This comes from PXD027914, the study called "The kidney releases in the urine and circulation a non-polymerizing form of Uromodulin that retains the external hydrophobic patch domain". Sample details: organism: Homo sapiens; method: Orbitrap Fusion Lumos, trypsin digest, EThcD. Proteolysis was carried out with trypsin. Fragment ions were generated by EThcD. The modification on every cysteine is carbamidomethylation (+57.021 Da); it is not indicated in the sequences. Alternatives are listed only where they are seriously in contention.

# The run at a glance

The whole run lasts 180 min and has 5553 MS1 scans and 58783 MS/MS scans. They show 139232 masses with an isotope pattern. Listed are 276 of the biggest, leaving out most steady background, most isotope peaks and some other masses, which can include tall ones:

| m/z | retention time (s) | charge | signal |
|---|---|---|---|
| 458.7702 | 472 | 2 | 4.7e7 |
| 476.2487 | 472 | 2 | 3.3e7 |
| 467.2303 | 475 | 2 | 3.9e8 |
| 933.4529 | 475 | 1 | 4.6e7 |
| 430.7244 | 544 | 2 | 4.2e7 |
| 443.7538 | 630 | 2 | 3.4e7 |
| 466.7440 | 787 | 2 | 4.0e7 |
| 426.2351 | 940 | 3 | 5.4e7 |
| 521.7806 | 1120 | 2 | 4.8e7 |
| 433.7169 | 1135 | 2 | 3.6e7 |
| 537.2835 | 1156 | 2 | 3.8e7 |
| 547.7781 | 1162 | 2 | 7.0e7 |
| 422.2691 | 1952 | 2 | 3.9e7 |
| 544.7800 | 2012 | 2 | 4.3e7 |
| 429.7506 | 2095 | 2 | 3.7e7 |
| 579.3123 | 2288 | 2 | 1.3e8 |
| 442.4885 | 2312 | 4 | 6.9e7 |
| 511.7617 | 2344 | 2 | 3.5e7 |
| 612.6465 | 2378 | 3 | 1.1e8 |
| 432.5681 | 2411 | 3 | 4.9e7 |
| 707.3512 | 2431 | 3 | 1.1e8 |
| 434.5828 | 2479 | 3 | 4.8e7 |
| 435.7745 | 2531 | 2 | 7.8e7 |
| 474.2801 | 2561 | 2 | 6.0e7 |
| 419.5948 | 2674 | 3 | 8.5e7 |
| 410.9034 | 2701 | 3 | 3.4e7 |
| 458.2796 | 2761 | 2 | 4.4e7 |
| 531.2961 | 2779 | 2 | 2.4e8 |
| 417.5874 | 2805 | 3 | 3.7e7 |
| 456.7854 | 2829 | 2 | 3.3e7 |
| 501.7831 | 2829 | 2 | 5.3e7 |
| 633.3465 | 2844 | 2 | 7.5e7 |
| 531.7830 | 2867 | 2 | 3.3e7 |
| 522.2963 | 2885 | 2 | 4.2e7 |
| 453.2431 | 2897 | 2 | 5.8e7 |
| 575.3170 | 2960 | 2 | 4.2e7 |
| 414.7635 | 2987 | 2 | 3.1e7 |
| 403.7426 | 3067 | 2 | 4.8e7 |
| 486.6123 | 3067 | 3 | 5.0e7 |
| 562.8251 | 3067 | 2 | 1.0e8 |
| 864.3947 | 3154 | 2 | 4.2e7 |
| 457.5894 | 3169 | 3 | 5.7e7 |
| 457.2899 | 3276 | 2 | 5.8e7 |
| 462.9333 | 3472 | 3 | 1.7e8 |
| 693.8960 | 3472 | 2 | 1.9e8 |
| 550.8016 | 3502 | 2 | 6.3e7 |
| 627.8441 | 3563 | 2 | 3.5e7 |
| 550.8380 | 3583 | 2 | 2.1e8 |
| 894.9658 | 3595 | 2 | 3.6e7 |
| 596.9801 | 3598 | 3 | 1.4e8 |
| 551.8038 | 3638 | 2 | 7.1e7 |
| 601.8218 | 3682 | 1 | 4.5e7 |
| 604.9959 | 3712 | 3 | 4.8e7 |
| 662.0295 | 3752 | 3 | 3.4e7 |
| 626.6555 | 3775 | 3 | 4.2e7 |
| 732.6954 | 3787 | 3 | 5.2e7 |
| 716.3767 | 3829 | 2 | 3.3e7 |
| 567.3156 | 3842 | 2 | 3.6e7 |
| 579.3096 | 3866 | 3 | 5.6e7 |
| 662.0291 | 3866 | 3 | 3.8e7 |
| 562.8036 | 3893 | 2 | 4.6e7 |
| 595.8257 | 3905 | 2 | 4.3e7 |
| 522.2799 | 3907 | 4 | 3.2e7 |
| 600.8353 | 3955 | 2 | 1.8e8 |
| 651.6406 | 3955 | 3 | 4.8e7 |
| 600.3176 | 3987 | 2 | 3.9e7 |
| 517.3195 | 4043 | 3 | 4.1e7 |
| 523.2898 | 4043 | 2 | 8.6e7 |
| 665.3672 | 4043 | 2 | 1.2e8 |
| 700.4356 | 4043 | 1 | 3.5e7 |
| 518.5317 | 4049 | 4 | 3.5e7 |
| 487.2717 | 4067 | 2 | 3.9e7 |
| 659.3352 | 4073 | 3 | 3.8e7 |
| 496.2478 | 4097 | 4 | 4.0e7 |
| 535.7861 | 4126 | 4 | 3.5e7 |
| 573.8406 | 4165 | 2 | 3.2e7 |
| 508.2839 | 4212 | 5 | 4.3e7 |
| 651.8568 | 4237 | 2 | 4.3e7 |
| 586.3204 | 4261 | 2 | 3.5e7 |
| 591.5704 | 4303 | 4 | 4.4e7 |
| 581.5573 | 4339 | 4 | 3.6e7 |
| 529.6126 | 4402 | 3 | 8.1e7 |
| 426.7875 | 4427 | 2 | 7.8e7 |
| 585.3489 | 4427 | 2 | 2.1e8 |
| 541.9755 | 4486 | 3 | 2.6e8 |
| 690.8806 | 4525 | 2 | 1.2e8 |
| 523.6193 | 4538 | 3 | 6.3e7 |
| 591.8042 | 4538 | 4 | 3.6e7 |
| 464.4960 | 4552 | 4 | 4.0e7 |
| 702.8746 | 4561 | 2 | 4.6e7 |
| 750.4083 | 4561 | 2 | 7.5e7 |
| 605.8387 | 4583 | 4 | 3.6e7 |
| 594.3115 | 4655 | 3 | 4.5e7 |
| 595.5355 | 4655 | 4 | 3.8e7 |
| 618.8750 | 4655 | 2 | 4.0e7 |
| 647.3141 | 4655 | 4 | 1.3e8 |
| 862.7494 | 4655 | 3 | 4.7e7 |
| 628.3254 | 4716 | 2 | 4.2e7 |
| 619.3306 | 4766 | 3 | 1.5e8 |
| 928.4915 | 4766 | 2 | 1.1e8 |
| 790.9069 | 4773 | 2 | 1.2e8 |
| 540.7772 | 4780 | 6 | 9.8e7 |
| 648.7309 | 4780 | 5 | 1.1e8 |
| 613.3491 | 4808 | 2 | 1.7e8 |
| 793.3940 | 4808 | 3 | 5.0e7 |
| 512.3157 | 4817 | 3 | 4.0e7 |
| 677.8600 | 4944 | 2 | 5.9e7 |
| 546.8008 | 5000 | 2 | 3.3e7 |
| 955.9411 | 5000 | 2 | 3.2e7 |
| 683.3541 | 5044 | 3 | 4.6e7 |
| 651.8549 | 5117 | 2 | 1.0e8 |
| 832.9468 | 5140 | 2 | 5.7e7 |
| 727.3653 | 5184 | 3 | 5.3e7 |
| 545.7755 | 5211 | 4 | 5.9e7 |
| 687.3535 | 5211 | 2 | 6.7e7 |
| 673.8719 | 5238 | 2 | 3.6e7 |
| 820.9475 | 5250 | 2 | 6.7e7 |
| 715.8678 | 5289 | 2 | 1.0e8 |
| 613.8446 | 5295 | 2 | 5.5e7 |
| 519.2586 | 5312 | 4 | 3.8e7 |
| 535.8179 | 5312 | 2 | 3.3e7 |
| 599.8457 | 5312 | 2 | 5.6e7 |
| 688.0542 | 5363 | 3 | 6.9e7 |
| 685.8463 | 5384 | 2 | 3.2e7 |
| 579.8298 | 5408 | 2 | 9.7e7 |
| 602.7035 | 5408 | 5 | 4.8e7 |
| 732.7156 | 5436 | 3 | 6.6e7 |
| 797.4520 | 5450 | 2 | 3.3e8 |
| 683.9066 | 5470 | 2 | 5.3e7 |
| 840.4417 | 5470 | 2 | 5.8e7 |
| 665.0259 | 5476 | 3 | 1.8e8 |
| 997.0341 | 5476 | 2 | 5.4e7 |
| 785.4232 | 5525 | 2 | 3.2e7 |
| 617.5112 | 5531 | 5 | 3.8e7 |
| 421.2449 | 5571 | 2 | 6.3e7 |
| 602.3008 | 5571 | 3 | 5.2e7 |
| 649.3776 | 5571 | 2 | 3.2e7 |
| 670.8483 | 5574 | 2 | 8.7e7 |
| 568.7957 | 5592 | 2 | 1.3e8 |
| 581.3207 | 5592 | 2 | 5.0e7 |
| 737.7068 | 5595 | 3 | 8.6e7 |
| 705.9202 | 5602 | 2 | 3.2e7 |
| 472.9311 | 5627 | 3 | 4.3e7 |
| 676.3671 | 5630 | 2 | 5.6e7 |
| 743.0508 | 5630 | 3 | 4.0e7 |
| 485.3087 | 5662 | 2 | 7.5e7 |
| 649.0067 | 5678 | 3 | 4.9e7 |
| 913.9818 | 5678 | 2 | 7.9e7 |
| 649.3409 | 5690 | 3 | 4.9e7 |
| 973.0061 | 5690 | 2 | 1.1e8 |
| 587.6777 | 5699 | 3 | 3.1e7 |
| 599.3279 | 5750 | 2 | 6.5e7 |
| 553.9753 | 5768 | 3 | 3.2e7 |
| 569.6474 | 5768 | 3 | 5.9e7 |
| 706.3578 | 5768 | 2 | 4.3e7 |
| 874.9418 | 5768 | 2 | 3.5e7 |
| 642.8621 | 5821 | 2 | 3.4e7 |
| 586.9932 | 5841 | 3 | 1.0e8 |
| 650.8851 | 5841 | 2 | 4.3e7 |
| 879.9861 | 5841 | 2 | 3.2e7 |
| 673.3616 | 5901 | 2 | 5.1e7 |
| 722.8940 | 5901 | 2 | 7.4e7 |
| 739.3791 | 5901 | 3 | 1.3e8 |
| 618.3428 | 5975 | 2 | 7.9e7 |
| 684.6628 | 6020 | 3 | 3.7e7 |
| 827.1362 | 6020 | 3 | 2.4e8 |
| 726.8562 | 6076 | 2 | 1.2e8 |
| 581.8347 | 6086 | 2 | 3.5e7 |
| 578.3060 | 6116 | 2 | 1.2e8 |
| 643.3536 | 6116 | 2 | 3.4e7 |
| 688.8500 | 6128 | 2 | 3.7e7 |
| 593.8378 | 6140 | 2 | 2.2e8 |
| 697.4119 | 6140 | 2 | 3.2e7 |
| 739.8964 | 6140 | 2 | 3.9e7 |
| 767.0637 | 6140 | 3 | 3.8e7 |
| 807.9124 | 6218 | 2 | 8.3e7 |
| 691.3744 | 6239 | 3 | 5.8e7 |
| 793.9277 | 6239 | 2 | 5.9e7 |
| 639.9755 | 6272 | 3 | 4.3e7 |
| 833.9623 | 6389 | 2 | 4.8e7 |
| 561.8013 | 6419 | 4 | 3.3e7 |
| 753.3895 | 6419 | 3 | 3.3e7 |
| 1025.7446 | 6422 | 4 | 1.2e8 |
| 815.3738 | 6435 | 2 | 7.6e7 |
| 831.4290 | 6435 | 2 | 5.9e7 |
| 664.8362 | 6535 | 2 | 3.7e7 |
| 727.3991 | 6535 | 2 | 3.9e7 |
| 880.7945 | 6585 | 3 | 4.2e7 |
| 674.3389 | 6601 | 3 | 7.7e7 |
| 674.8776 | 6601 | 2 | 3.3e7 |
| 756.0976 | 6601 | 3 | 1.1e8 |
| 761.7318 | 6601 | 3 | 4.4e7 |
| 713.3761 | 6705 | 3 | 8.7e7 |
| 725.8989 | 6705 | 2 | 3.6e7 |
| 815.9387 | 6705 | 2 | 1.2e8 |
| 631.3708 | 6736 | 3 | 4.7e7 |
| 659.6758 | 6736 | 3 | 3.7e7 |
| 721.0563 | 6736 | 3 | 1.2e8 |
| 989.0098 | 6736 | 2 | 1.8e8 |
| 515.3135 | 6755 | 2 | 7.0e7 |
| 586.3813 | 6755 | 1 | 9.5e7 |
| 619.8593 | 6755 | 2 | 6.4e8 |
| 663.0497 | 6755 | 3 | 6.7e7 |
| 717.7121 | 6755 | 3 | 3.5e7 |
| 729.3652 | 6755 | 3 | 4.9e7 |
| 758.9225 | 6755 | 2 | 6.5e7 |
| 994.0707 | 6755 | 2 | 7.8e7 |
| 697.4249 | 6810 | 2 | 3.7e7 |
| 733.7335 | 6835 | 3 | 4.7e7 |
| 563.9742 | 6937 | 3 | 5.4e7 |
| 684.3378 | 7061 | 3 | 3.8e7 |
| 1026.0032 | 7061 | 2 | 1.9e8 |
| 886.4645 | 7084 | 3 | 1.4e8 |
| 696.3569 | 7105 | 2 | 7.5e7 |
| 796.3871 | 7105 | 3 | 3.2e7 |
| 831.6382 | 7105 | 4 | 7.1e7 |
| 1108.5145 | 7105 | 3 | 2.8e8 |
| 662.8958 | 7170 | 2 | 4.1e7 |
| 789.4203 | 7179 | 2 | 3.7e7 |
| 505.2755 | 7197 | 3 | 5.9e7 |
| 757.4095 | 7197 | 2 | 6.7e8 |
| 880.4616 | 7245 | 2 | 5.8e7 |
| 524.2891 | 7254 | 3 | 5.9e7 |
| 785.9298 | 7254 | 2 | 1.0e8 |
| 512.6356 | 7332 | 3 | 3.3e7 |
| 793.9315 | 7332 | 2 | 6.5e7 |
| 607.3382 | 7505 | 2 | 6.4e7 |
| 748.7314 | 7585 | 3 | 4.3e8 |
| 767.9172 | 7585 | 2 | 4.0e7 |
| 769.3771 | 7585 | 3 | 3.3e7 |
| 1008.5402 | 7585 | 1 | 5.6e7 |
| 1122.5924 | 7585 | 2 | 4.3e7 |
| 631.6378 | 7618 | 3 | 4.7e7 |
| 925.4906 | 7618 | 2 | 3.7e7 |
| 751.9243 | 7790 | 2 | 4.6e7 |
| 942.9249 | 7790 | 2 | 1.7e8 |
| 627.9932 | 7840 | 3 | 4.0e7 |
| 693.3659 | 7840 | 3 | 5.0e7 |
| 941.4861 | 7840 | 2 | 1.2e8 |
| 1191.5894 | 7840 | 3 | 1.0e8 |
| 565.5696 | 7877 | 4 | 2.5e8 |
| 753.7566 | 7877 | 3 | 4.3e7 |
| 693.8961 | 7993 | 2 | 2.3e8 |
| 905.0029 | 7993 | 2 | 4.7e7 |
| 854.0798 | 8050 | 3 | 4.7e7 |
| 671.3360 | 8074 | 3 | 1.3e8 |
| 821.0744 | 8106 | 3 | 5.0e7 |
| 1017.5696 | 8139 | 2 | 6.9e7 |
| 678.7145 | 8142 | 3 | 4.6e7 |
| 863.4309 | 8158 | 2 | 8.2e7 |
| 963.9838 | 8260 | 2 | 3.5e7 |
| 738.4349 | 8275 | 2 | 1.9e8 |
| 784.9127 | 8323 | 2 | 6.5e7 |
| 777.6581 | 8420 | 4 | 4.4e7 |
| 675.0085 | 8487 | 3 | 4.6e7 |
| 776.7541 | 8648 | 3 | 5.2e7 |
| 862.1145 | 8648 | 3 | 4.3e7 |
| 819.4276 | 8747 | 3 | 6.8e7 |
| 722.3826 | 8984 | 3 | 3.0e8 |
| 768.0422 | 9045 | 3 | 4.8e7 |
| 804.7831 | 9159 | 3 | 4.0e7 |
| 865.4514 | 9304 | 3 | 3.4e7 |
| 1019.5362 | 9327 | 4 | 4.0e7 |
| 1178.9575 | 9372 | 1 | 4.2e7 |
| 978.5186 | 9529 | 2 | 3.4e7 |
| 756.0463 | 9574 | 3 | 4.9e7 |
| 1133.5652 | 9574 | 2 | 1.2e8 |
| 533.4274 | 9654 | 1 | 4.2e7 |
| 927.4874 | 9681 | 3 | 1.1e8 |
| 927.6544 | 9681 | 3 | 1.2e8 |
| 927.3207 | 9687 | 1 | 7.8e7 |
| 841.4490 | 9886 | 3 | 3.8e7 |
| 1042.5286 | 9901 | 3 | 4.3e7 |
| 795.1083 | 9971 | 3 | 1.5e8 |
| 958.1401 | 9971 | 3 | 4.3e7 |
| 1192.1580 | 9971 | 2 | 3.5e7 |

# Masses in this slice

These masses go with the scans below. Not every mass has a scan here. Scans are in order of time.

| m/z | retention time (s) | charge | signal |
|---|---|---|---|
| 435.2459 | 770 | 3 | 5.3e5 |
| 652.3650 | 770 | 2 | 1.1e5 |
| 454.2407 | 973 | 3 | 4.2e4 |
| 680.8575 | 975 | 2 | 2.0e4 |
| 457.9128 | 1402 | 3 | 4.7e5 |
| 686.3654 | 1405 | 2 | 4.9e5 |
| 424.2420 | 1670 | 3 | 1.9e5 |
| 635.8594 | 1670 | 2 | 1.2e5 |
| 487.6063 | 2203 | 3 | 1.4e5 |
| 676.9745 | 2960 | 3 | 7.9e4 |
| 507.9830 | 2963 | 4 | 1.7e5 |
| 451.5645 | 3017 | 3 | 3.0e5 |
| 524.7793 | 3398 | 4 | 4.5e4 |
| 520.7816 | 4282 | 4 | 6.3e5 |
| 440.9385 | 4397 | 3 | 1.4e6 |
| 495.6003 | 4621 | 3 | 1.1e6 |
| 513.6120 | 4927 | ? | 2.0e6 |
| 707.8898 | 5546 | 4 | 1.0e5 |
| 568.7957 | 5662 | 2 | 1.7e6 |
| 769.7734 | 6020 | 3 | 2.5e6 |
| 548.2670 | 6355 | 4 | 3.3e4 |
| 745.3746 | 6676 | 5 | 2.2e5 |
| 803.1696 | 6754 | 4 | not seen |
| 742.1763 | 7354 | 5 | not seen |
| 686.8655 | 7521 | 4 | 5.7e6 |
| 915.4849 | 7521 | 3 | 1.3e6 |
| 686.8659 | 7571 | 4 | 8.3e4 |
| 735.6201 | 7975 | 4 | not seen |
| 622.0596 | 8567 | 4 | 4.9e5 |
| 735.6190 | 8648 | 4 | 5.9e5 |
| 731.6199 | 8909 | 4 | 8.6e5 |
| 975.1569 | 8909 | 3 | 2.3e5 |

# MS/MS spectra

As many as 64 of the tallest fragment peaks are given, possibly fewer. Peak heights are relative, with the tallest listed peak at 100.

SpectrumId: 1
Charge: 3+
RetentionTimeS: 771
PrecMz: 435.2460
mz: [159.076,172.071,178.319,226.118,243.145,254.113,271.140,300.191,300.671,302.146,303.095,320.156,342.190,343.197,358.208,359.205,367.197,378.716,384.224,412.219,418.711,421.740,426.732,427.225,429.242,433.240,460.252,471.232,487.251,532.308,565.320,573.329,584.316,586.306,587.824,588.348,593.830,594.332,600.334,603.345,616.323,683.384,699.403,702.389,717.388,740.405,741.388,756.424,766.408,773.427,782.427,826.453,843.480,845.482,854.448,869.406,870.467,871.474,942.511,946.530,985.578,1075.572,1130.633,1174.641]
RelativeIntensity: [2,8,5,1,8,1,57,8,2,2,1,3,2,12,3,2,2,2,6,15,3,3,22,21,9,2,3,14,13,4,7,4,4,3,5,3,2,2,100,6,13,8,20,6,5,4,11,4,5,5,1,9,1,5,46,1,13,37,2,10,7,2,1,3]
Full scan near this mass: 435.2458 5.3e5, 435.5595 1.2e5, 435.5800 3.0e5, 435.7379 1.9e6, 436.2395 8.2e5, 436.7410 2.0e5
Fragment matches:
573.329,y11²⁺
359.205,z3 +EVK
460.252,z4 +T
588.348,z5 +K
702.389,z6 +N
773.427,z7 +A
985.578,z9 +LV
565.320,z11²⁺ +SG
593.830,z12²⁺ +G
159.076,b2 +TG
320.156,c4
433.240,c5 +L
532.308,c6 +V
603.345,c7 +A
717.388,c8 +N
845.482,c9 +K
946.530,c10 +T
1075.572,c11 +E
1174.641,c12 +V
587.824,c12²⁺
1130.633,z11+H
429.242,parent-H2O³⁺
594.332,z12²⁺ iso1
Candidates, best first:
  TGSGLVANKTEVK, 99%
Probably co-isolated: NGVIEGGPK, charge 2, m/z 435.74; its peaks: b2 172.071, b3 271.140, y4 358.208, b4 384.224, y5 487.251, y6 600.334, y7 699.403, y8 756.424

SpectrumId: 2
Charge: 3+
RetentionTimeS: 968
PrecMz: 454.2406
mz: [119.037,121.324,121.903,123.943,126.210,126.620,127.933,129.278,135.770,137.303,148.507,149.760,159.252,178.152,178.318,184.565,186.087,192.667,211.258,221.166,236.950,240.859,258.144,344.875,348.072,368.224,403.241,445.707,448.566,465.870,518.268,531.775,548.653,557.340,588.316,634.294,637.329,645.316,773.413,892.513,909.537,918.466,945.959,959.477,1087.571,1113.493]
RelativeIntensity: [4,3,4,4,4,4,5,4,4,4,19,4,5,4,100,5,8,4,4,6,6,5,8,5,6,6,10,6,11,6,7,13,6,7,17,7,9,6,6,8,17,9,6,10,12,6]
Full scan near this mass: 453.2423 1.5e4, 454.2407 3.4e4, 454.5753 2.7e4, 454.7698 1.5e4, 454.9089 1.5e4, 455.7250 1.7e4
Fragment matches:
531.775,y10²⁺
588.316,y11²⁺ +I
403.241,z4
518.268,z5 +D
918.466,z9
637.329,z12²⁺ +NIQ
186.087,b2 +AN
557.340,c5
773.413,c7 +DT
959.477,c9 +AD
1087.571,c10 +K
448.566,parent-NH3³⁺
Candidates, best first:
  ANIQLDTADKSGK, 99%

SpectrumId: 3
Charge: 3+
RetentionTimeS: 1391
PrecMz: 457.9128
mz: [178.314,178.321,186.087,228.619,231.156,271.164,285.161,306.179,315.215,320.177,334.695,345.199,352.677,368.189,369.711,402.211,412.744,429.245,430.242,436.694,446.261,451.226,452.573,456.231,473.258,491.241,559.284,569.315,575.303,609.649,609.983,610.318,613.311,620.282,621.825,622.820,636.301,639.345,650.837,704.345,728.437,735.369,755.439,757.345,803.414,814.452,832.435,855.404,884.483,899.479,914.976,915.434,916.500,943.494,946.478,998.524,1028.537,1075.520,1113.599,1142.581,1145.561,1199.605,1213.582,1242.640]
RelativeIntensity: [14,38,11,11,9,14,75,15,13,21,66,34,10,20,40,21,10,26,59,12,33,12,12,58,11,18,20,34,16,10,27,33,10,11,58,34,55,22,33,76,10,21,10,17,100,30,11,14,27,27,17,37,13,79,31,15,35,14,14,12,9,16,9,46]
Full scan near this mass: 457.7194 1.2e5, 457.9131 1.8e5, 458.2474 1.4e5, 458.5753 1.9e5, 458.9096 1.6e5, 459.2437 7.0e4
Fragment matches:
446.261,y4
575.303,y5 +E
704.345,y6 +E
352.677,y6²⁺
803.414,y7 +V
402.211,y7²⁺
916.500,y8 +I
430.242,z4
559.284,z5 +E
1028.537,z9
1142.581,z10 +N
1199.605,z11 +G
456.231,b4
228.619,b4²⁺
569.315,b5 +I
285.161,b5²⁺
334.695,b6²⁺ +V
613.311,b11²⁺
231.156,c2 +RG
345.199,c3 +N
473.258,c4 +Q
814.452,c7 +IVE
943.494,c8 +E
1113.599,c10 +AV
1242.640,c11 +E
621.825,c11²⁺
899.479,y8-NH3
Candidates, best first:
  RGNQIVEEAVEK, 99%

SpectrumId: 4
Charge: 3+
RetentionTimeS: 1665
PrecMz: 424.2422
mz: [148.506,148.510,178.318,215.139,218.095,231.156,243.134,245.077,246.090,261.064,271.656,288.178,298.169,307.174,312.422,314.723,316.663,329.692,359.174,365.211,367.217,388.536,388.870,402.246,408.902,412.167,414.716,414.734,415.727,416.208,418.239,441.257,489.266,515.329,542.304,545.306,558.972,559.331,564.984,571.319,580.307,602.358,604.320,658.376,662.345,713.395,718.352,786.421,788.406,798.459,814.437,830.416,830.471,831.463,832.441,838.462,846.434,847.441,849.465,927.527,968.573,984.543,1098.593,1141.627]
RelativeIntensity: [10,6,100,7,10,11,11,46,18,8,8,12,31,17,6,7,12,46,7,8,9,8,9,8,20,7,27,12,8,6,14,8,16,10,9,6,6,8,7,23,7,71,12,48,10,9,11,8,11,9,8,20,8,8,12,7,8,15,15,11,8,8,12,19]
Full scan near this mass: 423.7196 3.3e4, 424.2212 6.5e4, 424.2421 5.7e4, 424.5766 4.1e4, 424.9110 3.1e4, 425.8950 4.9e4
Fragment matches:
658.376,y6
329.692,y6²⁺
365.211,y7²⁺ +A
545.306,z5
713.395,z7 +AP
814.437,z8 +T
927.527,z9 +L
984.543,z10 +G
1098.593,z12 +GG
441.257,b5
542.304,b6 +T
271.656,b6²⁺
307.174,b7²⁺ +A
231.156,c2 +RG
288.178,c3 +G
559.331,c6 +GLT
798.459,c9 +APA
1141.627,c12 +LTE
571.319,c12²⁺
298.169,b7-H2O²⁺
418.239,parent-H2O³⁺
Candidates, best first:
  RGGGLTAPALTEK, 99%

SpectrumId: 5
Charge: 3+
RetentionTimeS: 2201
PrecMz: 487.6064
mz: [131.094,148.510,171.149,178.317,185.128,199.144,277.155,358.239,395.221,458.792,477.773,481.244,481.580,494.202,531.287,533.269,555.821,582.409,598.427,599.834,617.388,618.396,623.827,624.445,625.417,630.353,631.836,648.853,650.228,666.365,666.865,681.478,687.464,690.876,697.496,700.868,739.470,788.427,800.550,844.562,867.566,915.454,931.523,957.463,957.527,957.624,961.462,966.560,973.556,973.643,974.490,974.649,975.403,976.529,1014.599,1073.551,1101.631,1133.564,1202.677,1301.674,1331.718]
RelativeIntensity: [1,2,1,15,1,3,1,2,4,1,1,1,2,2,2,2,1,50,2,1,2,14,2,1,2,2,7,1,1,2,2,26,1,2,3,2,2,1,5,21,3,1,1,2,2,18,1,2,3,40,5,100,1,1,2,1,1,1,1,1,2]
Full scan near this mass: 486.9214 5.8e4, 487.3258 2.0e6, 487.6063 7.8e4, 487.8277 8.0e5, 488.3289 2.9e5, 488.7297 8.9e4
Fragment matches:
631.836,y11²⁺
131.094,z1 +K
1133.564,z10
623.827,z11²⁺ +L
199.144,b2 +VV
624.445,c6
739.470,c7 +D
867.566,c8 +K
1014.599,c9 +M[+15.9949]
1101.631,c10 +S
1202.677,c11 +T
1331.718,c12 +E
666.365,c12²⁺
599.834,y11-CH4SO²⁺
171.149,a2
666.865,c12²⁺ iso1
Candidates, best first:
  VVLVVPDKM[+15.9949]STEK, 90%

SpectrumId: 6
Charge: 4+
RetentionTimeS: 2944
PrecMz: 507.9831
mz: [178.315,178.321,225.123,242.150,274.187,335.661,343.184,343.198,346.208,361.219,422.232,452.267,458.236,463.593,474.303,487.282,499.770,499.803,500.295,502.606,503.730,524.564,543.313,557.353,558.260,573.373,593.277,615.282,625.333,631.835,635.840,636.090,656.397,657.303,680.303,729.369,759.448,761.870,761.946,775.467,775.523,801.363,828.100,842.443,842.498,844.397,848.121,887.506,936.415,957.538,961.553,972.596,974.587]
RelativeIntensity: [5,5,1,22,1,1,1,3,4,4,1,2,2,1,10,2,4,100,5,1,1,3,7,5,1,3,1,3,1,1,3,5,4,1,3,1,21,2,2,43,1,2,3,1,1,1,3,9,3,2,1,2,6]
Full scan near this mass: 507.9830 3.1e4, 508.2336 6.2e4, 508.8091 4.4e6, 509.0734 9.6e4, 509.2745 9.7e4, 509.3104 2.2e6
Fragment matches:
458.236,y4
335.661,y6²⁺ +PD
801.363,z7
680.303,b12²⁺
524.564,b14³⁺ +PD
729.369,c6
844.397,c7 +D
558.260,c10²⁺ +EAA
615.282,c11²⁺ +N
936.415,c17²⁺
503.730,parent-NH3⁴⁺
Candidates, best first:
  TVDHMKDEAANFPDPADR, 90%

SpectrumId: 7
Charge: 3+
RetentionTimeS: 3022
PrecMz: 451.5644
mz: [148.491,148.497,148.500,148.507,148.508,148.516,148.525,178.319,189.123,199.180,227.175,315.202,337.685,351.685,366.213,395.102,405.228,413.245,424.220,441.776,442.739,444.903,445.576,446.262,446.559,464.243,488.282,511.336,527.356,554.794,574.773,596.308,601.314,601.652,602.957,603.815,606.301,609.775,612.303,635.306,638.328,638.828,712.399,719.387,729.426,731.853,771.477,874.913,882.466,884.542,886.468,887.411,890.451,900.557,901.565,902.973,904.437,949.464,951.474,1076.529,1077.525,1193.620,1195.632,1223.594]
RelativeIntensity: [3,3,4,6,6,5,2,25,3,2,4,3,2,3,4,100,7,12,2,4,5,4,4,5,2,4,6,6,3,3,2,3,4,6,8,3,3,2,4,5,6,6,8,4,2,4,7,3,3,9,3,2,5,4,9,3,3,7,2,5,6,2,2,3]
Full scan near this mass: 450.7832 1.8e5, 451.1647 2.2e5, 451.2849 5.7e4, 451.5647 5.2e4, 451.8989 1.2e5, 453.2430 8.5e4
Fragment matches:
464.243,z3 +WFK
635.306,z5 +NG
949.464,z8 +NSL
1077.525,z9 +Q
351.685,b6²⁺
405.228,c3 +MKQ
606.301,c5 +NS
719.387,c6 +L
890.451,c8 +NG
1076.529,c9 +W
1223.594,c10 +F
612.303,c10²⁺
Candidates, best first:
  MKQNSLNGWFK, 90%

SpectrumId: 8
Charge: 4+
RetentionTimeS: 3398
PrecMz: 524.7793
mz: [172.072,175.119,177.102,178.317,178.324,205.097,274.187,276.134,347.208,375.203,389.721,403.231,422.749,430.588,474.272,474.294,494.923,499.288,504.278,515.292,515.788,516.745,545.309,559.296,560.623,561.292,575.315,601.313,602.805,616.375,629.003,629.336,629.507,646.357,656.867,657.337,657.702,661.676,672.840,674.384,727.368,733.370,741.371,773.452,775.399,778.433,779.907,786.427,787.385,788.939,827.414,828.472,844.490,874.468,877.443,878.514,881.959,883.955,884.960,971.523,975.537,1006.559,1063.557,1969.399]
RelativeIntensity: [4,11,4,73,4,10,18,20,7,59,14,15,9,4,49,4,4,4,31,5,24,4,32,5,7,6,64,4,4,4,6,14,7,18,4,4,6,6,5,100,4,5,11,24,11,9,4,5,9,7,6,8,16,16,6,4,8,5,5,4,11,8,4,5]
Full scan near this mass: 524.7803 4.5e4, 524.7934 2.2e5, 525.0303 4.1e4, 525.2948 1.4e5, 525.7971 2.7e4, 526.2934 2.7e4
Fragment matches:
741.371,y14²⁺
560.623,y16³⁺ +PT
661.676,y19³⁺ +GFV
616.375,z6
733.370,z14²⁺
881.959,z17²⁺ +VPT
1063.557,c10
672.840,c13²⁺ +HSG
827.414,c16²⁺ +HAT
883.955,c17²⁺ +L
Candidates, best first:
  IGFVPTM[+15.9949]GNLHSGHATLVTK, 90%
Probably co-isolated: GFAVVATEVR, charge 2, m/z 524.79; its peaks: y1 175.119, b2 205.097, y2 274.187, b3 276.134, b4 375.203, y3 403.231, b5 474.272, y4 504.278, b6 545.309, y5 575.315, b7 646.357, y6 674.384, y7 773.452, b8 775.399, y8 844.490, b9 874.468

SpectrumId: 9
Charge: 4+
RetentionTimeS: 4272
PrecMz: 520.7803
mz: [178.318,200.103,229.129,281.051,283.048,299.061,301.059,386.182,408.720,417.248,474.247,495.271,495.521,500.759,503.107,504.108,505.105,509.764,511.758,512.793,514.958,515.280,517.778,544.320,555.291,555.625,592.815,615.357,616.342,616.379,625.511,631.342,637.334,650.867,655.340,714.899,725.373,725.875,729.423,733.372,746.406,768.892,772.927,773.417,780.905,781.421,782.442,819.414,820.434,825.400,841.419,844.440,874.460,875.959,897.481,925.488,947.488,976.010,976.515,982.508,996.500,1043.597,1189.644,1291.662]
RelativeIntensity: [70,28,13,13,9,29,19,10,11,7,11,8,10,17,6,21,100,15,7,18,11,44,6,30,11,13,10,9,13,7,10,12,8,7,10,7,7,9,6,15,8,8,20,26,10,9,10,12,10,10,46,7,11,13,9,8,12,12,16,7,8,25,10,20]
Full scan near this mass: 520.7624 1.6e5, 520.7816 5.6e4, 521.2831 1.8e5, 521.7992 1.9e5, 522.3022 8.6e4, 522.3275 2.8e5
Against scan 8, the neutral mass is about 16.00 Da lighter. Shared peaks include scan 8's z6. Shifted by that mass, divided by the ion's charge: that scan's c16²⁺ to 819.414, c17²⁺ to 875.959, y14²⁺ to 733.372, y16³⁺ to 555.291, z14²⁺ to 725.373.
Fragment matches:
733.372,y14²⁺
555.291,y16³⁺ +PT
637.334,y18³⁺ +FV
616.379,z6
897.481,z9 +SGH
517.778,z10²⁺ +H
631.342,z12²⁺ +NL
725.373,z14²⁺ +MG
947.488,z18²⁺
417.248,b4
615.357,b6 +PT
820.434,c8
592.815,c11²⁺ +NLH
768.892,c15²⁺
819.414,c16²⁺ +T
875.959,c17²⁺ +L
925.488,c18²⁺ +V
976.010,c19²⁺ +T
555.625,y16³⁺ iso1
725.875,z14²⁺ iso1
976.515,c19²⁺ iso1
Candidates, best first:
  IGFVPTMGNLHSGHATLVTK, 99%

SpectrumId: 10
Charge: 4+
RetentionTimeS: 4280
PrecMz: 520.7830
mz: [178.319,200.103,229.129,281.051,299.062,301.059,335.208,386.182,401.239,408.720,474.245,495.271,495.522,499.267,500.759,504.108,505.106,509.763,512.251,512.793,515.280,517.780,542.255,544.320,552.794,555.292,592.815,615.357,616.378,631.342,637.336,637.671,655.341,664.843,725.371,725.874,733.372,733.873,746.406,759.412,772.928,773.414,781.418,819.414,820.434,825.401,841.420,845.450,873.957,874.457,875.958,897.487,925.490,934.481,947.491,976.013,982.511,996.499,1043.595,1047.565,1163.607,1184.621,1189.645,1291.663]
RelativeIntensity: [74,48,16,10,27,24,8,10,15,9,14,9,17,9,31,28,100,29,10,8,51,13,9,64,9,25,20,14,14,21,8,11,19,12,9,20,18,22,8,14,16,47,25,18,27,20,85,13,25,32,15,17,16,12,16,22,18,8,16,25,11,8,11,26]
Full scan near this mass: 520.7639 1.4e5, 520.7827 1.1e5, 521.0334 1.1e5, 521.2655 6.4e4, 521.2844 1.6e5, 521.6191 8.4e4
Same precursor as scan 9 and at about the same time. The peaks in common include that scan's y16³⁺, y18³⁺, z6, z9, z10²⁺, z12²⁺, z14²⁺ and z18²⁺.
Fragment matches:
555.292,y16³⁺
637.336,y18³⁺ +FV
616.378,z6
897.487,z9 +SGH
517.780,z10²⁺ +H
631.342,z12²⁺ +NL
725.371,z14²⁺ +MG
873.957,z17²⁺ +VPT
947.491,z18²⁺ +F
335.208,c3 +IGF
820.434,c8
934.481,c9 +N
1047.565,c10 +L
1184.621,c11 +H
592.815,c11²⁺
664.843,c13²⁺ +SG
819.414,c16²⁺ +HAT
875.958,c17²⁺ +L
925.490,c18²⁺ +V
976.013,c19²⁺ +T
637.671,y18³⁺ iso1
874.457,z17²⁺ iso1
Candidates, best first:
  IGFVPTMGNLHSGHATLVTK, 99%
Probably co-isolated: AQWLDTLHG, charge 2, m/z 520.76; its peaks: b2 200.103, b3 386.182, b4 499.267, y5 542.255, y6 655.341, y7 841.420

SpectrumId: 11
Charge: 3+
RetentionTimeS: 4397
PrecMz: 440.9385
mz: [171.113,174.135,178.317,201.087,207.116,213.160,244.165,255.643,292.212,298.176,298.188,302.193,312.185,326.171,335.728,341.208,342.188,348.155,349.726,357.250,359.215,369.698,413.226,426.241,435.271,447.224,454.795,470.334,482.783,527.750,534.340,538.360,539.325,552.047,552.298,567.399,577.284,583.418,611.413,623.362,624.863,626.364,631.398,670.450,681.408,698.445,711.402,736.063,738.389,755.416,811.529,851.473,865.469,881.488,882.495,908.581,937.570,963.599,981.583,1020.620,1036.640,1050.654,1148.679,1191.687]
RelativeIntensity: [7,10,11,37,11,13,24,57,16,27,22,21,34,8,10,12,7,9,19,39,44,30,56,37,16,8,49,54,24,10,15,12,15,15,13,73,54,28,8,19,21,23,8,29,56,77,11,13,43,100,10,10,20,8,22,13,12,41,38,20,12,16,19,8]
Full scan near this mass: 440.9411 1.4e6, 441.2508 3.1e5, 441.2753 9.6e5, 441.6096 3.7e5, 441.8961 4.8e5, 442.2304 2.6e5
Fragment matches:
244.165,y2 +PK
357.250,y3 +L
470.334,y4 +I
583.418,y5 +I
292.212,y5²⁺
698.445,y6 +D
349.726,y6²⁺
811.529,y7 +L
908.581,y8 +P
454.795,y8²⁺
1036.640,y10 +GA
567.399,z5
963.599,z9
1020.620,z10 +G
1148.679,z11 +Q
342.188,b3 +RQG
413.226,b4 +A
207.116,b4²⁺
255.643,b5²⁺ +P
623.362,b6 +L
312.185,b6²⁺
738.389,b7 +D
369.698,b7²⁺
851.473,b8 +I
426.241,b8²⁺
482.783,b9²⁺ +I
539.325,b10²⁺ +L
174.135,c1 +R
302.193,c2 +Q
359.215,c3 +G
755.416,c7
981.583,c9 +II
326.171,int PLD
Candidates, best first:
  RQGAPLDIILPK, 99%

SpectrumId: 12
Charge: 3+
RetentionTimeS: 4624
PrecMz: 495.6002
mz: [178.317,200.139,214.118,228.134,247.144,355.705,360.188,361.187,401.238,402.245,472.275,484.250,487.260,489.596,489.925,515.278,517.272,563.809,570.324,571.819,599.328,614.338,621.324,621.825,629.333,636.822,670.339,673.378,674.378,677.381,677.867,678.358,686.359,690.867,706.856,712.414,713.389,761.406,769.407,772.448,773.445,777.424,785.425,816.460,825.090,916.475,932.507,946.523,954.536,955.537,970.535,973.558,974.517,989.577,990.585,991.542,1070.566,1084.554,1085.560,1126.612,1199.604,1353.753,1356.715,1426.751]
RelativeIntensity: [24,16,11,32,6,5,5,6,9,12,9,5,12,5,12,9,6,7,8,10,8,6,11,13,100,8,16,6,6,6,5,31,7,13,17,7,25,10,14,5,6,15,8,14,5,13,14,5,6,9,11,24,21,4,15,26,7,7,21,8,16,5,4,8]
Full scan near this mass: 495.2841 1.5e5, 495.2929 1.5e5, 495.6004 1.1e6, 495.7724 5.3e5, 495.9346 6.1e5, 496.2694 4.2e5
Fragment matches:
629.333,y5
686.359,y6 +G
785.425,y7 +V
515.278,y9²⁺ +PF
571.819,y10²⁺ +I
401.238,z3 +NRK
670.339,z6 +GPD
769.407,z7 +V
916.475,z8 +F
1126.612,z10 +IP
563.809,z10²⁺
621.324,z11²⁺ +D
677.867,z12²⁺ +L
228.134,b2 +NL
360.188,c3 +NLD
570.324,c5 +IP
816.460,c7 +FV
970.535,c9 +GP
1085.560,c10 +D
1199.604,c11 +N
678.358,c12²⁺ +R
1084.554,c10-H
200.139,a2
489.596,parent-H2O³⁺
489.925,parent-NH3³⁺
247.144,int FV
621.825,z11²⁺ iso1
Candidates, best first:
  NLDIPFVGPDNRK, 99%
Probably co-isolated: VNFLDNLR, charge 2, m/z 495.77; its peaks: b2 214.118, b3 361.187, y3 402.245, y4 517.272, y6 777.424

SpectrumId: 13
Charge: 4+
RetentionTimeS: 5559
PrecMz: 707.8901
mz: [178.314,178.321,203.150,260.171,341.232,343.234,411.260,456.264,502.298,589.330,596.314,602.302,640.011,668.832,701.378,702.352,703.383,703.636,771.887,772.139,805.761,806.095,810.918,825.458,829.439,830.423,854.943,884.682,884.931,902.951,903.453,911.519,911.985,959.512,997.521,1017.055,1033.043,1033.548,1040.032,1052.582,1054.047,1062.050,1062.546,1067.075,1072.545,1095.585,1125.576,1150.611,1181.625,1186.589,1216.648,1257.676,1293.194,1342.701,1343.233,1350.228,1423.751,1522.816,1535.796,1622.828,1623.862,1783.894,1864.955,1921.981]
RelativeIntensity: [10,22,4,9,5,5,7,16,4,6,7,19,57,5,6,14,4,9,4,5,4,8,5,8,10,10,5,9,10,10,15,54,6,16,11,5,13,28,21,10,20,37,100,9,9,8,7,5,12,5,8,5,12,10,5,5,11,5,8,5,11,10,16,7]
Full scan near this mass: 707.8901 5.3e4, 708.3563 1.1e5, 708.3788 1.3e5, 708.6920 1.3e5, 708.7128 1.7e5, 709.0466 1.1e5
Fragment matches:
343.234,y3 +PVK
911.519,y9
456.264,y9²⁺
703.383,y20³⁺
1150.611,z22²⁺
1257.676,z24²⁺ +TL
1293.194,z25²⁺ +A
959.512,b18²⁺
640.011,b18³⁺
805.761,b23³⁺
829.439,b24³⁺ +A
825.458,c8
1125.576,c10 +HY
854.943,c16²⁺
1067.075,c20²⁺
1095.585,c21²⁺ +G
1216.648,c23²⁺ +EL
1350.228,c26²⁺ +APV
703.636,parent-NH3⁴⁺
806.095,b23³⁺ iso1
Candidates, best first:
  QVATLHASHYTPVNATLIPTGELAPVK, 99%

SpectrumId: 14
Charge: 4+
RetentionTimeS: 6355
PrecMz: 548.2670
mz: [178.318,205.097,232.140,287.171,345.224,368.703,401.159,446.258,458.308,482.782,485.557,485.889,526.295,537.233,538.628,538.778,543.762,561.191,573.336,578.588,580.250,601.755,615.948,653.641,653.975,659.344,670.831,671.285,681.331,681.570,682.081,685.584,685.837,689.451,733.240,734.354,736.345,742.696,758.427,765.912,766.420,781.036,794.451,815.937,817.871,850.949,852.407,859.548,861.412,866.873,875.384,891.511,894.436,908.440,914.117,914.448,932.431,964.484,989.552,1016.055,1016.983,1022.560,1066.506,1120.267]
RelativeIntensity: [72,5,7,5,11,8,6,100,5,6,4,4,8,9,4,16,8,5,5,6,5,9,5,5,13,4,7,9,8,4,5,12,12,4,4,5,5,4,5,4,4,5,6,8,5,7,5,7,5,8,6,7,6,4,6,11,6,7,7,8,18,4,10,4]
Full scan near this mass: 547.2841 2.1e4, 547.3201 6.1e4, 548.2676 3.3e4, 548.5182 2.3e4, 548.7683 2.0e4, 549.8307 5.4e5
Fragment matches:
232.140,y2 +GR
345.224,y3 +L
458.308,y4 +L
573.336,y5 +D
287.171,y5²⁺
368.703,y6²⁺ +Y
989.552,z9
758.427,z14²⁺
815.937,z15²⁺ +D
964.484,z17²⁺ +HC
671.285,b12²⁺
485.557,b13³⁺ +L
866.873,b15²⁺ +YD
615.948,b16³⁺ +L
653.641,b17³⁺ +L
401.159,c3 +MDH
561.191,c4 +C
733.240,c6 +DG
537.233,c9²⁺ +ALR
601.755,c10²⁺ +E
736.345,c13²⁺ +GVL
817.871,c14²⁺ +Y
875.384,c15²⁺ +D
1016.983,c18²⁺ +LLG
543.762,parent-H2O⁴⁺
485.889,b13³⁺ iso1
Candidates, best first:
  MDHCDGALREGVLYDLLGR, 99%

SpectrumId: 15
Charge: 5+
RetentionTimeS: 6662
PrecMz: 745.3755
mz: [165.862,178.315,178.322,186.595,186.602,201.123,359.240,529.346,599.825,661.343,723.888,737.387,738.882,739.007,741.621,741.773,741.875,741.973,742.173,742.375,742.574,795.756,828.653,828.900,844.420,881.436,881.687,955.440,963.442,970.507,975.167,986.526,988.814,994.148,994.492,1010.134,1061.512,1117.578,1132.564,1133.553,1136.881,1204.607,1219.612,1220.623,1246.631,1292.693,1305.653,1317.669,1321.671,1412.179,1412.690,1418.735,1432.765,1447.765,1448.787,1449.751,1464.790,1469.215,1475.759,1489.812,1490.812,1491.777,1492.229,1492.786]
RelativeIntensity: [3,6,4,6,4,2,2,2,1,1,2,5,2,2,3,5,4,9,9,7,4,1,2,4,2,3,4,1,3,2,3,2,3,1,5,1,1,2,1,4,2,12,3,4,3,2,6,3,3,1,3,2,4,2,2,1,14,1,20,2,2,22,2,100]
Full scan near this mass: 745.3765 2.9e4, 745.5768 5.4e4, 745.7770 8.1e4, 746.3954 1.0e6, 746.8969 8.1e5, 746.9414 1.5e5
Fragment matches:
955.440,y16²⁺
201.123,b2 +TV
986.526,b20²⁺
1292.693,c12
723.888,c14²⁺ +GP
1412.179,c26²⁺
741.773,parent-H2O⁵⁺
741.973,parent-NH3⁵⁺
742.173,parent-NH3⁵⁺ iso1
742.375,parent-NH3⁵⁺ iso2
742.574,parent-NH3⁵⁺ iso3
1412.690,c26²⁺ iso1
Candidates, best first:
  TVVIPIGSNEQHGPTGLLGTDWM[+15.9949]CPEIIAHHAQK, 60%
  none of these, 40%

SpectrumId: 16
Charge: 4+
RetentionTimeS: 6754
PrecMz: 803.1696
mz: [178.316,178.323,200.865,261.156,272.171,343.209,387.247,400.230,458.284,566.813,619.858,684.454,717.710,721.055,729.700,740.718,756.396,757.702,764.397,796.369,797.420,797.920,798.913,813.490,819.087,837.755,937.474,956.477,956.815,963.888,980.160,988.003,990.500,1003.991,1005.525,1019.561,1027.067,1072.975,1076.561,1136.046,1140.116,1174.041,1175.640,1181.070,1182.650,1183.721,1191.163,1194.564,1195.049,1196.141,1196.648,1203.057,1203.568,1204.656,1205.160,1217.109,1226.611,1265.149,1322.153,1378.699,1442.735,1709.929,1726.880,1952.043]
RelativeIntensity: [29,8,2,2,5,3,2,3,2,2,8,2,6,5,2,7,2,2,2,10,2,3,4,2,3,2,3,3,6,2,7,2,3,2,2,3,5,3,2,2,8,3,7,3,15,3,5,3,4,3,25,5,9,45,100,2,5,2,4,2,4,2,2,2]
Fragment matches:
272.171,y2 +PR
343.209,y3 +A
400.230,y4 +G
756.396,y8
990.500,y10 +AY
740.718,b20³⁺
764.397,b21³⁺ +A
837.755,b23³⁺ +YG
937.474,b26³⁺ +DLA
956.477,b27³⁺ +G
980.160,b28³⁺ +A
566.813,c10²⁺
797.920,c14²⁺
1005.525,c18²⁺
1322.153,c24²⁺
1378.699,c25²⁺ +L
1442.735,c27²⁺ +AG
988.003,b18-H2O²⁺
798.913,parent-NH3⁴⁺
956.815,b27³⁺ iso1
Candidates, best first:
  HIAQVTQHVTLFSDTVTNNIAYGDLAGAPR, 90%

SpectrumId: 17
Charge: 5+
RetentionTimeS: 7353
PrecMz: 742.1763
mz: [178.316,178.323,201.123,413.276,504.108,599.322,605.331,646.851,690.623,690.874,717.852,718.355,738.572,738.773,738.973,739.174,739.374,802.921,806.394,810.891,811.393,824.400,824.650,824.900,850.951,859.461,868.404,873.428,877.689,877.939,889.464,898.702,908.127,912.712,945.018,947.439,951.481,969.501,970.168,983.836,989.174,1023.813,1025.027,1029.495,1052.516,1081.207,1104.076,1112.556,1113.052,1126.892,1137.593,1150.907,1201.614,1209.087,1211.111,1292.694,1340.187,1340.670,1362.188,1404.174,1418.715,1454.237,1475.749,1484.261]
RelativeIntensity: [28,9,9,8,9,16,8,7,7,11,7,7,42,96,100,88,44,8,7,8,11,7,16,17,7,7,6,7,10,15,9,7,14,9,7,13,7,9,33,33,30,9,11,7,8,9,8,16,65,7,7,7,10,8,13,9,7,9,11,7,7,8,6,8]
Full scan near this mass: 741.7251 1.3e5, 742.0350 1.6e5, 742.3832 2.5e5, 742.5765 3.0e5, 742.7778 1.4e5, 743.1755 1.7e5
Fragment matches:
717.852,y12²⁺
810.891,y13²⁺ +W
868.404,y14²⁺ +D
947.439,y16²⁺ +GT
811.393,y22³⁺
1052.516,z18²⁺
201.123,b2 +TV
413.276,b4 +VI
850.951,b17²⁺
1292.694,c12
646.851,c12²⁺
802.921,c16²⁺
859.461,c17²⁺ +L
1211.111,c23²⁺
1404.174,c26²⁺ +CPE
1081.207,c30³⁺
1126.892,c31³⁺ +H
738.572,parent-H2O⁵⁺
738.773,parent-NH3⁵⁺
718.355,y12²⁺ iso1
738.973,parent-NH3⁵⁺ iso1
739.174,parent-NH3⁵⁺ iso2
739.374,parent-NH3⁵⁺ iso3
Candidates, best first:
  TVVIPIGSNEQHGPTGLLGTDWMCPEIIAHHAQK, 90%

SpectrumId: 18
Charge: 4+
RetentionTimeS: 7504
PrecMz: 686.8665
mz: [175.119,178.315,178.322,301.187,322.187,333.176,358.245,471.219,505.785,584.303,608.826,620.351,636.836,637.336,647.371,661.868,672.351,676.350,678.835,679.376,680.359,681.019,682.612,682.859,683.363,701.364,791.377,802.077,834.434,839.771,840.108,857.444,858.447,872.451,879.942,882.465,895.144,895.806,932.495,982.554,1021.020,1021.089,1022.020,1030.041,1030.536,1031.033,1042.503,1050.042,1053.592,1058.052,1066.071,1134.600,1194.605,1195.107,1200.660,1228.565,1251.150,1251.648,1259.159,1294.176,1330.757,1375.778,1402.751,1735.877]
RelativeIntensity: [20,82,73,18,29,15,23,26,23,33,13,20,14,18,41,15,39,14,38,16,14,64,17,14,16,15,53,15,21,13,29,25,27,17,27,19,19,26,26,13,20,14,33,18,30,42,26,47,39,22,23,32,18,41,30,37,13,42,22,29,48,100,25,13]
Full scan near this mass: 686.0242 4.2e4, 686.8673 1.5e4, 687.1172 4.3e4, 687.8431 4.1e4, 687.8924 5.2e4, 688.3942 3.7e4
Fragment matches:
175.119,y1 +R
680.359,y12²⁺
1058.052,y20²⁺
802.077,y23³⁺ +TST
1259.159,y24²⁺ +L
839.771,y24³⁺
882.465,z8
505.785,z9²⁺ +K
636.836,z11²⁺ +FD
672.351,z12²⁺ +A
857.444,z16²⁺
1050.042,z20²⁺
1194.605,z23²⁺ +TST
1251.150,z24²⁺ +L
834.434,z24³⁺
872.451,z25³⁺ +N
358.245,c3 +LNL
647.371,c6 +TST
1402.751,c14
1735.877,c17 +AFD
932.495,c18²⁺ +K
1066.071,c21²⁺ +LPG
1134.600,c22²⁺ +H
1294.176,c25²⁺ +TFA
682.612,parent-NH3⁴⁺
637.336,z11²⁺ iso1
682.859,parent-NH3⁴⁺ iso1
840.108,y24³⁺ iso1
1195.107,z23²⁺ iso1
Candidates, best first:
  LNLTSTSLANLEAGAFDKLPGHTFAR, 90%

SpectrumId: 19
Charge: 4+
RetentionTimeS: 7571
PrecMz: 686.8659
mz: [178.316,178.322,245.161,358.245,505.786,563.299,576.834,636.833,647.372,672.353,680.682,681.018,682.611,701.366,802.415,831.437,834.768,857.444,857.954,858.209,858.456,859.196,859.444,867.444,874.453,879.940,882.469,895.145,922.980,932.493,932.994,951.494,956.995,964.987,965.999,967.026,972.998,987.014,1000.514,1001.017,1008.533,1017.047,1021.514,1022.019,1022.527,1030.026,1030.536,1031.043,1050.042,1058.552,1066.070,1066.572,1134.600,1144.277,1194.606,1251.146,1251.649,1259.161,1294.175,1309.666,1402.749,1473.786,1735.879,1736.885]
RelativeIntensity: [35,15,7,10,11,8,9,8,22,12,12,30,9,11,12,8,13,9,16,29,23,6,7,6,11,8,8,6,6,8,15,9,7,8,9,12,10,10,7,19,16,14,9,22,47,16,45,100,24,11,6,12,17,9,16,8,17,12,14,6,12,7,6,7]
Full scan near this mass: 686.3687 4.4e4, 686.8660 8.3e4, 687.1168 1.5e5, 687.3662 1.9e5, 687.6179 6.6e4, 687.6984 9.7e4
The same precursor as scan 18. The peaks in common include scan 18's z8, z9²⁺, z11²⁺, z12²⁺, z16²⁺, z20²⁺, z23²⁺ and z24²⁺.
Fragment matches:
1259.161,y24²⁺
882.469,z8
505.786,z9²⁺ +K
563.299,z10²⁺ +D
636.833,z11²⁺ +F
672.353,z12²⁺ +A
857.444,z16²⁺
1050.042,z20²⁺
1194.606,z23²⁺ +TST
1251.146,z24²⁺ +L
245.161,c2 +LN
358.245,c3 +L
647.372,c6 +TST
1402.749,c14
1473.786,c15 +A
1735.879,c17 +FD
932.493,c18²⁺ +K
1066.070,c21²⁺ +LPG
1134.600,c22²⁺ +H
1294.175,c25²⁺ +TFA
682.611,parent-NH3⁴⁺
857.954,z16²⁺ iso1
858.456,z16²⁺ iso2
932.994,c18²⁺ iso1
1066.572,c21²⁺ iso1
1251.649,z24²⁺ iso1
1736.885,c17 iso1
Candidates, best first:
  LNLTSTSLANLEAGAFDKLPGHTFAR, 90%

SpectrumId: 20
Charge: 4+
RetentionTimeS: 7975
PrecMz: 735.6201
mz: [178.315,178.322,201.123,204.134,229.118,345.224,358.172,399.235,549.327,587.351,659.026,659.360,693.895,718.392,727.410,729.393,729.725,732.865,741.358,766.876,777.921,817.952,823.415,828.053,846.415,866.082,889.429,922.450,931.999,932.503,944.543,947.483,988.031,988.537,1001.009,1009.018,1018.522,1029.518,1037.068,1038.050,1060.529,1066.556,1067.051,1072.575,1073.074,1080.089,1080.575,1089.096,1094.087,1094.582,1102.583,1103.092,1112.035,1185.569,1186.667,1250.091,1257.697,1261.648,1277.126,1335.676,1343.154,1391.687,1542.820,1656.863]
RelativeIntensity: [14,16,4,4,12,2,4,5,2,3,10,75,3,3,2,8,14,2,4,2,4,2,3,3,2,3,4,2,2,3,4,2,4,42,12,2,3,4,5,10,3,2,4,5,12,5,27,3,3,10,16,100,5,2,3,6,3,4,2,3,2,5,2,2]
Fragment matches:
345.224,y3 +AVR
587.351,y5 +EL
732.865,y13²⁺
1391.687,z12
889.429,z16²⁺
1277.126,z23²⁺
766.876,b15²⁺
828.053,b23³⁺
922.450,b26³⁺ +LAV
1185.569,c22²⁺
1250.091,c23²⁺ +E
1018.522,z9+H
1261.648,z11+H
Candidates, best first:
  LADAHPAEDLLSLEGMDKDLAM[+15.9949]ELAVR, 80%
  LADAHPAEDLLSLEGM[+15.9949]DKDLAMELAVR, 5%
Same sequence; the site is what is uncertain.

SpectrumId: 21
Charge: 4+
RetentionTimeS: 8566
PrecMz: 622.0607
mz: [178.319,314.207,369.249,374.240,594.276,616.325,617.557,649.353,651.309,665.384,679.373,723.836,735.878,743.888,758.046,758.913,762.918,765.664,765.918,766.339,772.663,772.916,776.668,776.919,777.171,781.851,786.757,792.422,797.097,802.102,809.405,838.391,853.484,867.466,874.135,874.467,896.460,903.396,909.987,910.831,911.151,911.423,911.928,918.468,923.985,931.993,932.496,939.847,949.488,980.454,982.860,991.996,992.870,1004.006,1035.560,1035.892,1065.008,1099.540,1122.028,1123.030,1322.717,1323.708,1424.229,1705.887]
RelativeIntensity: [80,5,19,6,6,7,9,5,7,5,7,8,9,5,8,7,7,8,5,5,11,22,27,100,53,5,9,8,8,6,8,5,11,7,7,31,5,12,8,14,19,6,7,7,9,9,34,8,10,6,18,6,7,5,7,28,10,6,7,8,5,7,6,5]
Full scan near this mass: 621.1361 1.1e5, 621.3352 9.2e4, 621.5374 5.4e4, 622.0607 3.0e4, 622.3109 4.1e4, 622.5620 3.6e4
Fragment matches:
374.240,y3 +NLK
743.888,y13²⁺
665.384,z6
735.878,z13²⁺
792.422,z14²⁺ +L
918.468,z16²⁺ +DH
991.996,z17²⁺ +F
1099.540,z19²⁺ +SQ
651.309,c6
766.339,c7 +D
903.396,c8 +H
723.836,c13²⁺
911.423,c16²⁺ +EVF
1065.008,c19²⁺ +HIG
1122.028,c20²⁺ +N
617.557,parent-H2O⁴⁺
911.928,c16²⁺ iso1
Candidates, best first:
  VDGSQFDHLFAPDEVFHIGNLK, 99%

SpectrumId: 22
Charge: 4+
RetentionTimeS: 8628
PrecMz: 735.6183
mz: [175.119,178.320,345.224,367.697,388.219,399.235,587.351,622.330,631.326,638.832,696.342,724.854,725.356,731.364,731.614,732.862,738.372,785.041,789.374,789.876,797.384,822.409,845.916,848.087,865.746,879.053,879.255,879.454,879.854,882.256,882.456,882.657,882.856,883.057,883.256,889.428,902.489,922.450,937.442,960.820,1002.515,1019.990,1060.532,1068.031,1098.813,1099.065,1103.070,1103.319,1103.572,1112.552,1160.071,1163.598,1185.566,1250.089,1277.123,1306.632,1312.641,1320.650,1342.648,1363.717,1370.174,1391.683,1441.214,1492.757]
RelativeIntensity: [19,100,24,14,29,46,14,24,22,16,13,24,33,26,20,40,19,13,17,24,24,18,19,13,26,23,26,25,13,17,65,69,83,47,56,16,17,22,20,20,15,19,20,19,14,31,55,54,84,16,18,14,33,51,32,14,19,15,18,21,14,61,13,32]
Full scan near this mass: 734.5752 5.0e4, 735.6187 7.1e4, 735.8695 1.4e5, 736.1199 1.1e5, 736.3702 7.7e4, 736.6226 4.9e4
Fragment matches:
175.119,y1 +R
345.224,y3 +AV
587.351,y5 +EL
367.697,y6²⁺ +M[+15.9949]
638.832,y11²⁺
732.862,y13²⁺ +GM
797.384,y14²⁺ +E
1320.650,y24²⁺
902.489,z8
1391.683,z12
696.342,z12²⁺
724.854,z13²⁺ +G
789.374,z14²⁺ +E
845.916,z15²⁺ +L
889.428,z16²⁺ +S
1002.515,z18²⁺ +LL
1160.071,z21²⁺ +AED
1277.123,z23²⁺ +HP
1312.641,z24²⁺ +A
738.372,b14²⁺
785.041,b22³⁺
865.746,b24³⁺ +EL
922.450,b26³⁺ +AV
388.219,c4
622.330,c6 +HP
822.409,c8 +AE
937.442,c9 +D
1163.598,c11 +LL
1363.717,c13 +SL
1492.757,c14 +E
1019.990,c19²⁺
1185.566,c22²⁺ +LAM[+15.9949]
1250.089,c23²⁺ +E
1306.632,c24²⁺ +L
731.364,parent-NH3⁴⁺
725.356,z13²⁺ iso1
731.614,parent-NH3⁴⁺ iso1
789.876,z14²⁺ iso1
Candidates, best first:
  LADAHPAEDLLSLEGMDKDLAM[+15.9949]ELAVR, 99%

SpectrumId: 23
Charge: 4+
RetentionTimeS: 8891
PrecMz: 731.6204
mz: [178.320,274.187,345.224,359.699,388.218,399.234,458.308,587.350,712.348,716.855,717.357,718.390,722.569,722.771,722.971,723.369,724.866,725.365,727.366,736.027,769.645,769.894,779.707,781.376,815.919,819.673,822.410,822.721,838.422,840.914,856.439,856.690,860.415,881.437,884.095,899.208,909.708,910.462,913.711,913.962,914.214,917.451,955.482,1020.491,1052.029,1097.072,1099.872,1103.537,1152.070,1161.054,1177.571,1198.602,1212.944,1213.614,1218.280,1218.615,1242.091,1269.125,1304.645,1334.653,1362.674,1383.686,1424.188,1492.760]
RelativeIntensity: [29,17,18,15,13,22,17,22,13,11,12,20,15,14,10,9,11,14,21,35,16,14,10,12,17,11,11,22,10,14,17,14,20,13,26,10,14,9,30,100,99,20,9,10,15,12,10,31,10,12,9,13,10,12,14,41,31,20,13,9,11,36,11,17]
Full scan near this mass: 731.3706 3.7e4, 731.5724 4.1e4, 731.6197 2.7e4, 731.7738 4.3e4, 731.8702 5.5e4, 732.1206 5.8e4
Compared with scan 22, this peptide measures about 15.99 Da lighter. Recurring here: that scan's c4, c8, c14, y3 and y5. Moved by the same mass, divided by the ion's charge: that scan's b22³⁺ to 779.707, b24³⁺ to 860.415, c22²⁺ to 1177.571, c23²⁺ to 1242.091, y6²⁺ to 359.699.
Fragment matches:
274.187,y2 +VR
345.224,y3 +A
458.308,y4 +L
587.350,y5 +E
718.390,y6 +M
359.699,y6²⁺
724.866,y13²⁺
716.855,z13²⁺
781.376,z14²⁺ +E
881.437,z16²⁺ +SL
1052.029,z19²⁺ +DLL
1152.070,z21²⁺ +AE
1269.125,z23²⁺ +HP
1304.645,z24²⁺ +A
712.348,b20³⁺
1103.537,b21²⁺ +A
736.027,b21³⁺
779.707,b22³⁺ +M
822.721,b23³⁺ +E
860.415,b24³⁺ +L
884.095,b25³⁺ +A
388.218,c4
822.410,c8
1492.760,c14
840.914,c16²⁺ +GM
1177.571,c22²⁺
1242.091,c23²⁺ +E
1383.686,c26²⁺ +LAV
727.366,parent-NH3⁴⁺
717.357,z13²⁺ iso1
725.365,y13²⁺ iso1
Candidates, best first:
  LADAHPAEDLLSLEGMDKDLAMELAVR, 99%

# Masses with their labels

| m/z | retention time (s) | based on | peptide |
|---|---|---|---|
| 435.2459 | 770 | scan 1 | TGSGLVANKTEVK |
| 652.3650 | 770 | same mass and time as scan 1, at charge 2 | TGSGLVANKTEVK |
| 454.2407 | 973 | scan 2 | ANIQLDTADKSGK |
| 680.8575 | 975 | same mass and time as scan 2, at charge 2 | ANIQLDTADKSGK |
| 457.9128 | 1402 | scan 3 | RGNQIVEEAVEK |
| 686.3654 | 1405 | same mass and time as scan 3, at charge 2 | RGNQIVEEAVEK |
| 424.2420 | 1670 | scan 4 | RGGGLTAPALTEK |
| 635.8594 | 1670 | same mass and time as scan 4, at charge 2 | RGGGLTAPALTEK |
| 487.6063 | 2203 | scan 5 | VVLVVPDKM[+15.9949]STEK |
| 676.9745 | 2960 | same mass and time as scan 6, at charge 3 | TVDHMKDEAANFPDPADR |
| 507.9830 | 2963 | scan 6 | TVDHMKDEAANFPDPADR |
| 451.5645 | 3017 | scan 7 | MKQNSLNGWFK |
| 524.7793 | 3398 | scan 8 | IGFVPTM[+15.9949]GNLHSGHATLVTK |
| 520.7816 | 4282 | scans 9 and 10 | IGFVPTMGNLHSGHATLVTK |
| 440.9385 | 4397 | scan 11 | RQGAPLDIILPK |
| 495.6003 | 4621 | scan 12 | NLDIPFVGPDNRK |
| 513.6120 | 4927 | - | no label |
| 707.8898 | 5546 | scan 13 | QVATLHASHYTPVNATLIPTGELAPVK |
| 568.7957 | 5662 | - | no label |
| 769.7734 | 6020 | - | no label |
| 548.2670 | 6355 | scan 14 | MDHCDGALREGVLYDLLGR |
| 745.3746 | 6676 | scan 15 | TVVIPIGSNEQHGPTGLLGTDWM[+15.9949]CPEIIAHHAQK (uncertain) |
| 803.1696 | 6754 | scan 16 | HIAQVTQHVTLFSDTVTNNIAYGDLAGAPR |
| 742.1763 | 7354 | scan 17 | TVVIPIGSNEQHGPTGLLGTDWMCPEIIAHHAQK |
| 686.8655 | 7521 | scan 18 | LNLTSTSLANLEAGAFDKLPGHTFAR |
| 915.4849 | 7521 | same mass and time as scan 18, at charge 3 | LNLTSTSLANLEAGAFDKLPGHTFAR |
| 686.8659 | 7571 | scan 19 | LNLTSTSLANLEAGAFDKLPGHTFAR |
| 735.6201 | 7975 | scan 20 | LADAHPAEDLLSLEGMDKDLAM[+15.9949]ELAVR (site uncertain) |
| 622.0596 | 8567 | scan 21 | VDGSQFDHLFAPDEVFHIGNLK |
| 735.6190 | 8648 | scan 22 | LADAHPAEDLLSLEGMDKDLAM[+15.9949]ELAVR |
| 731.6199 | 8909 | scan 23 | LADAHPAEDLLSLEGMDKDLAMELAVR |
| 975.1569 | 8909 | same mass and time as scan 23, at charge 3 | LADAHPAEDLLSLEGMDKDLAMELAVR |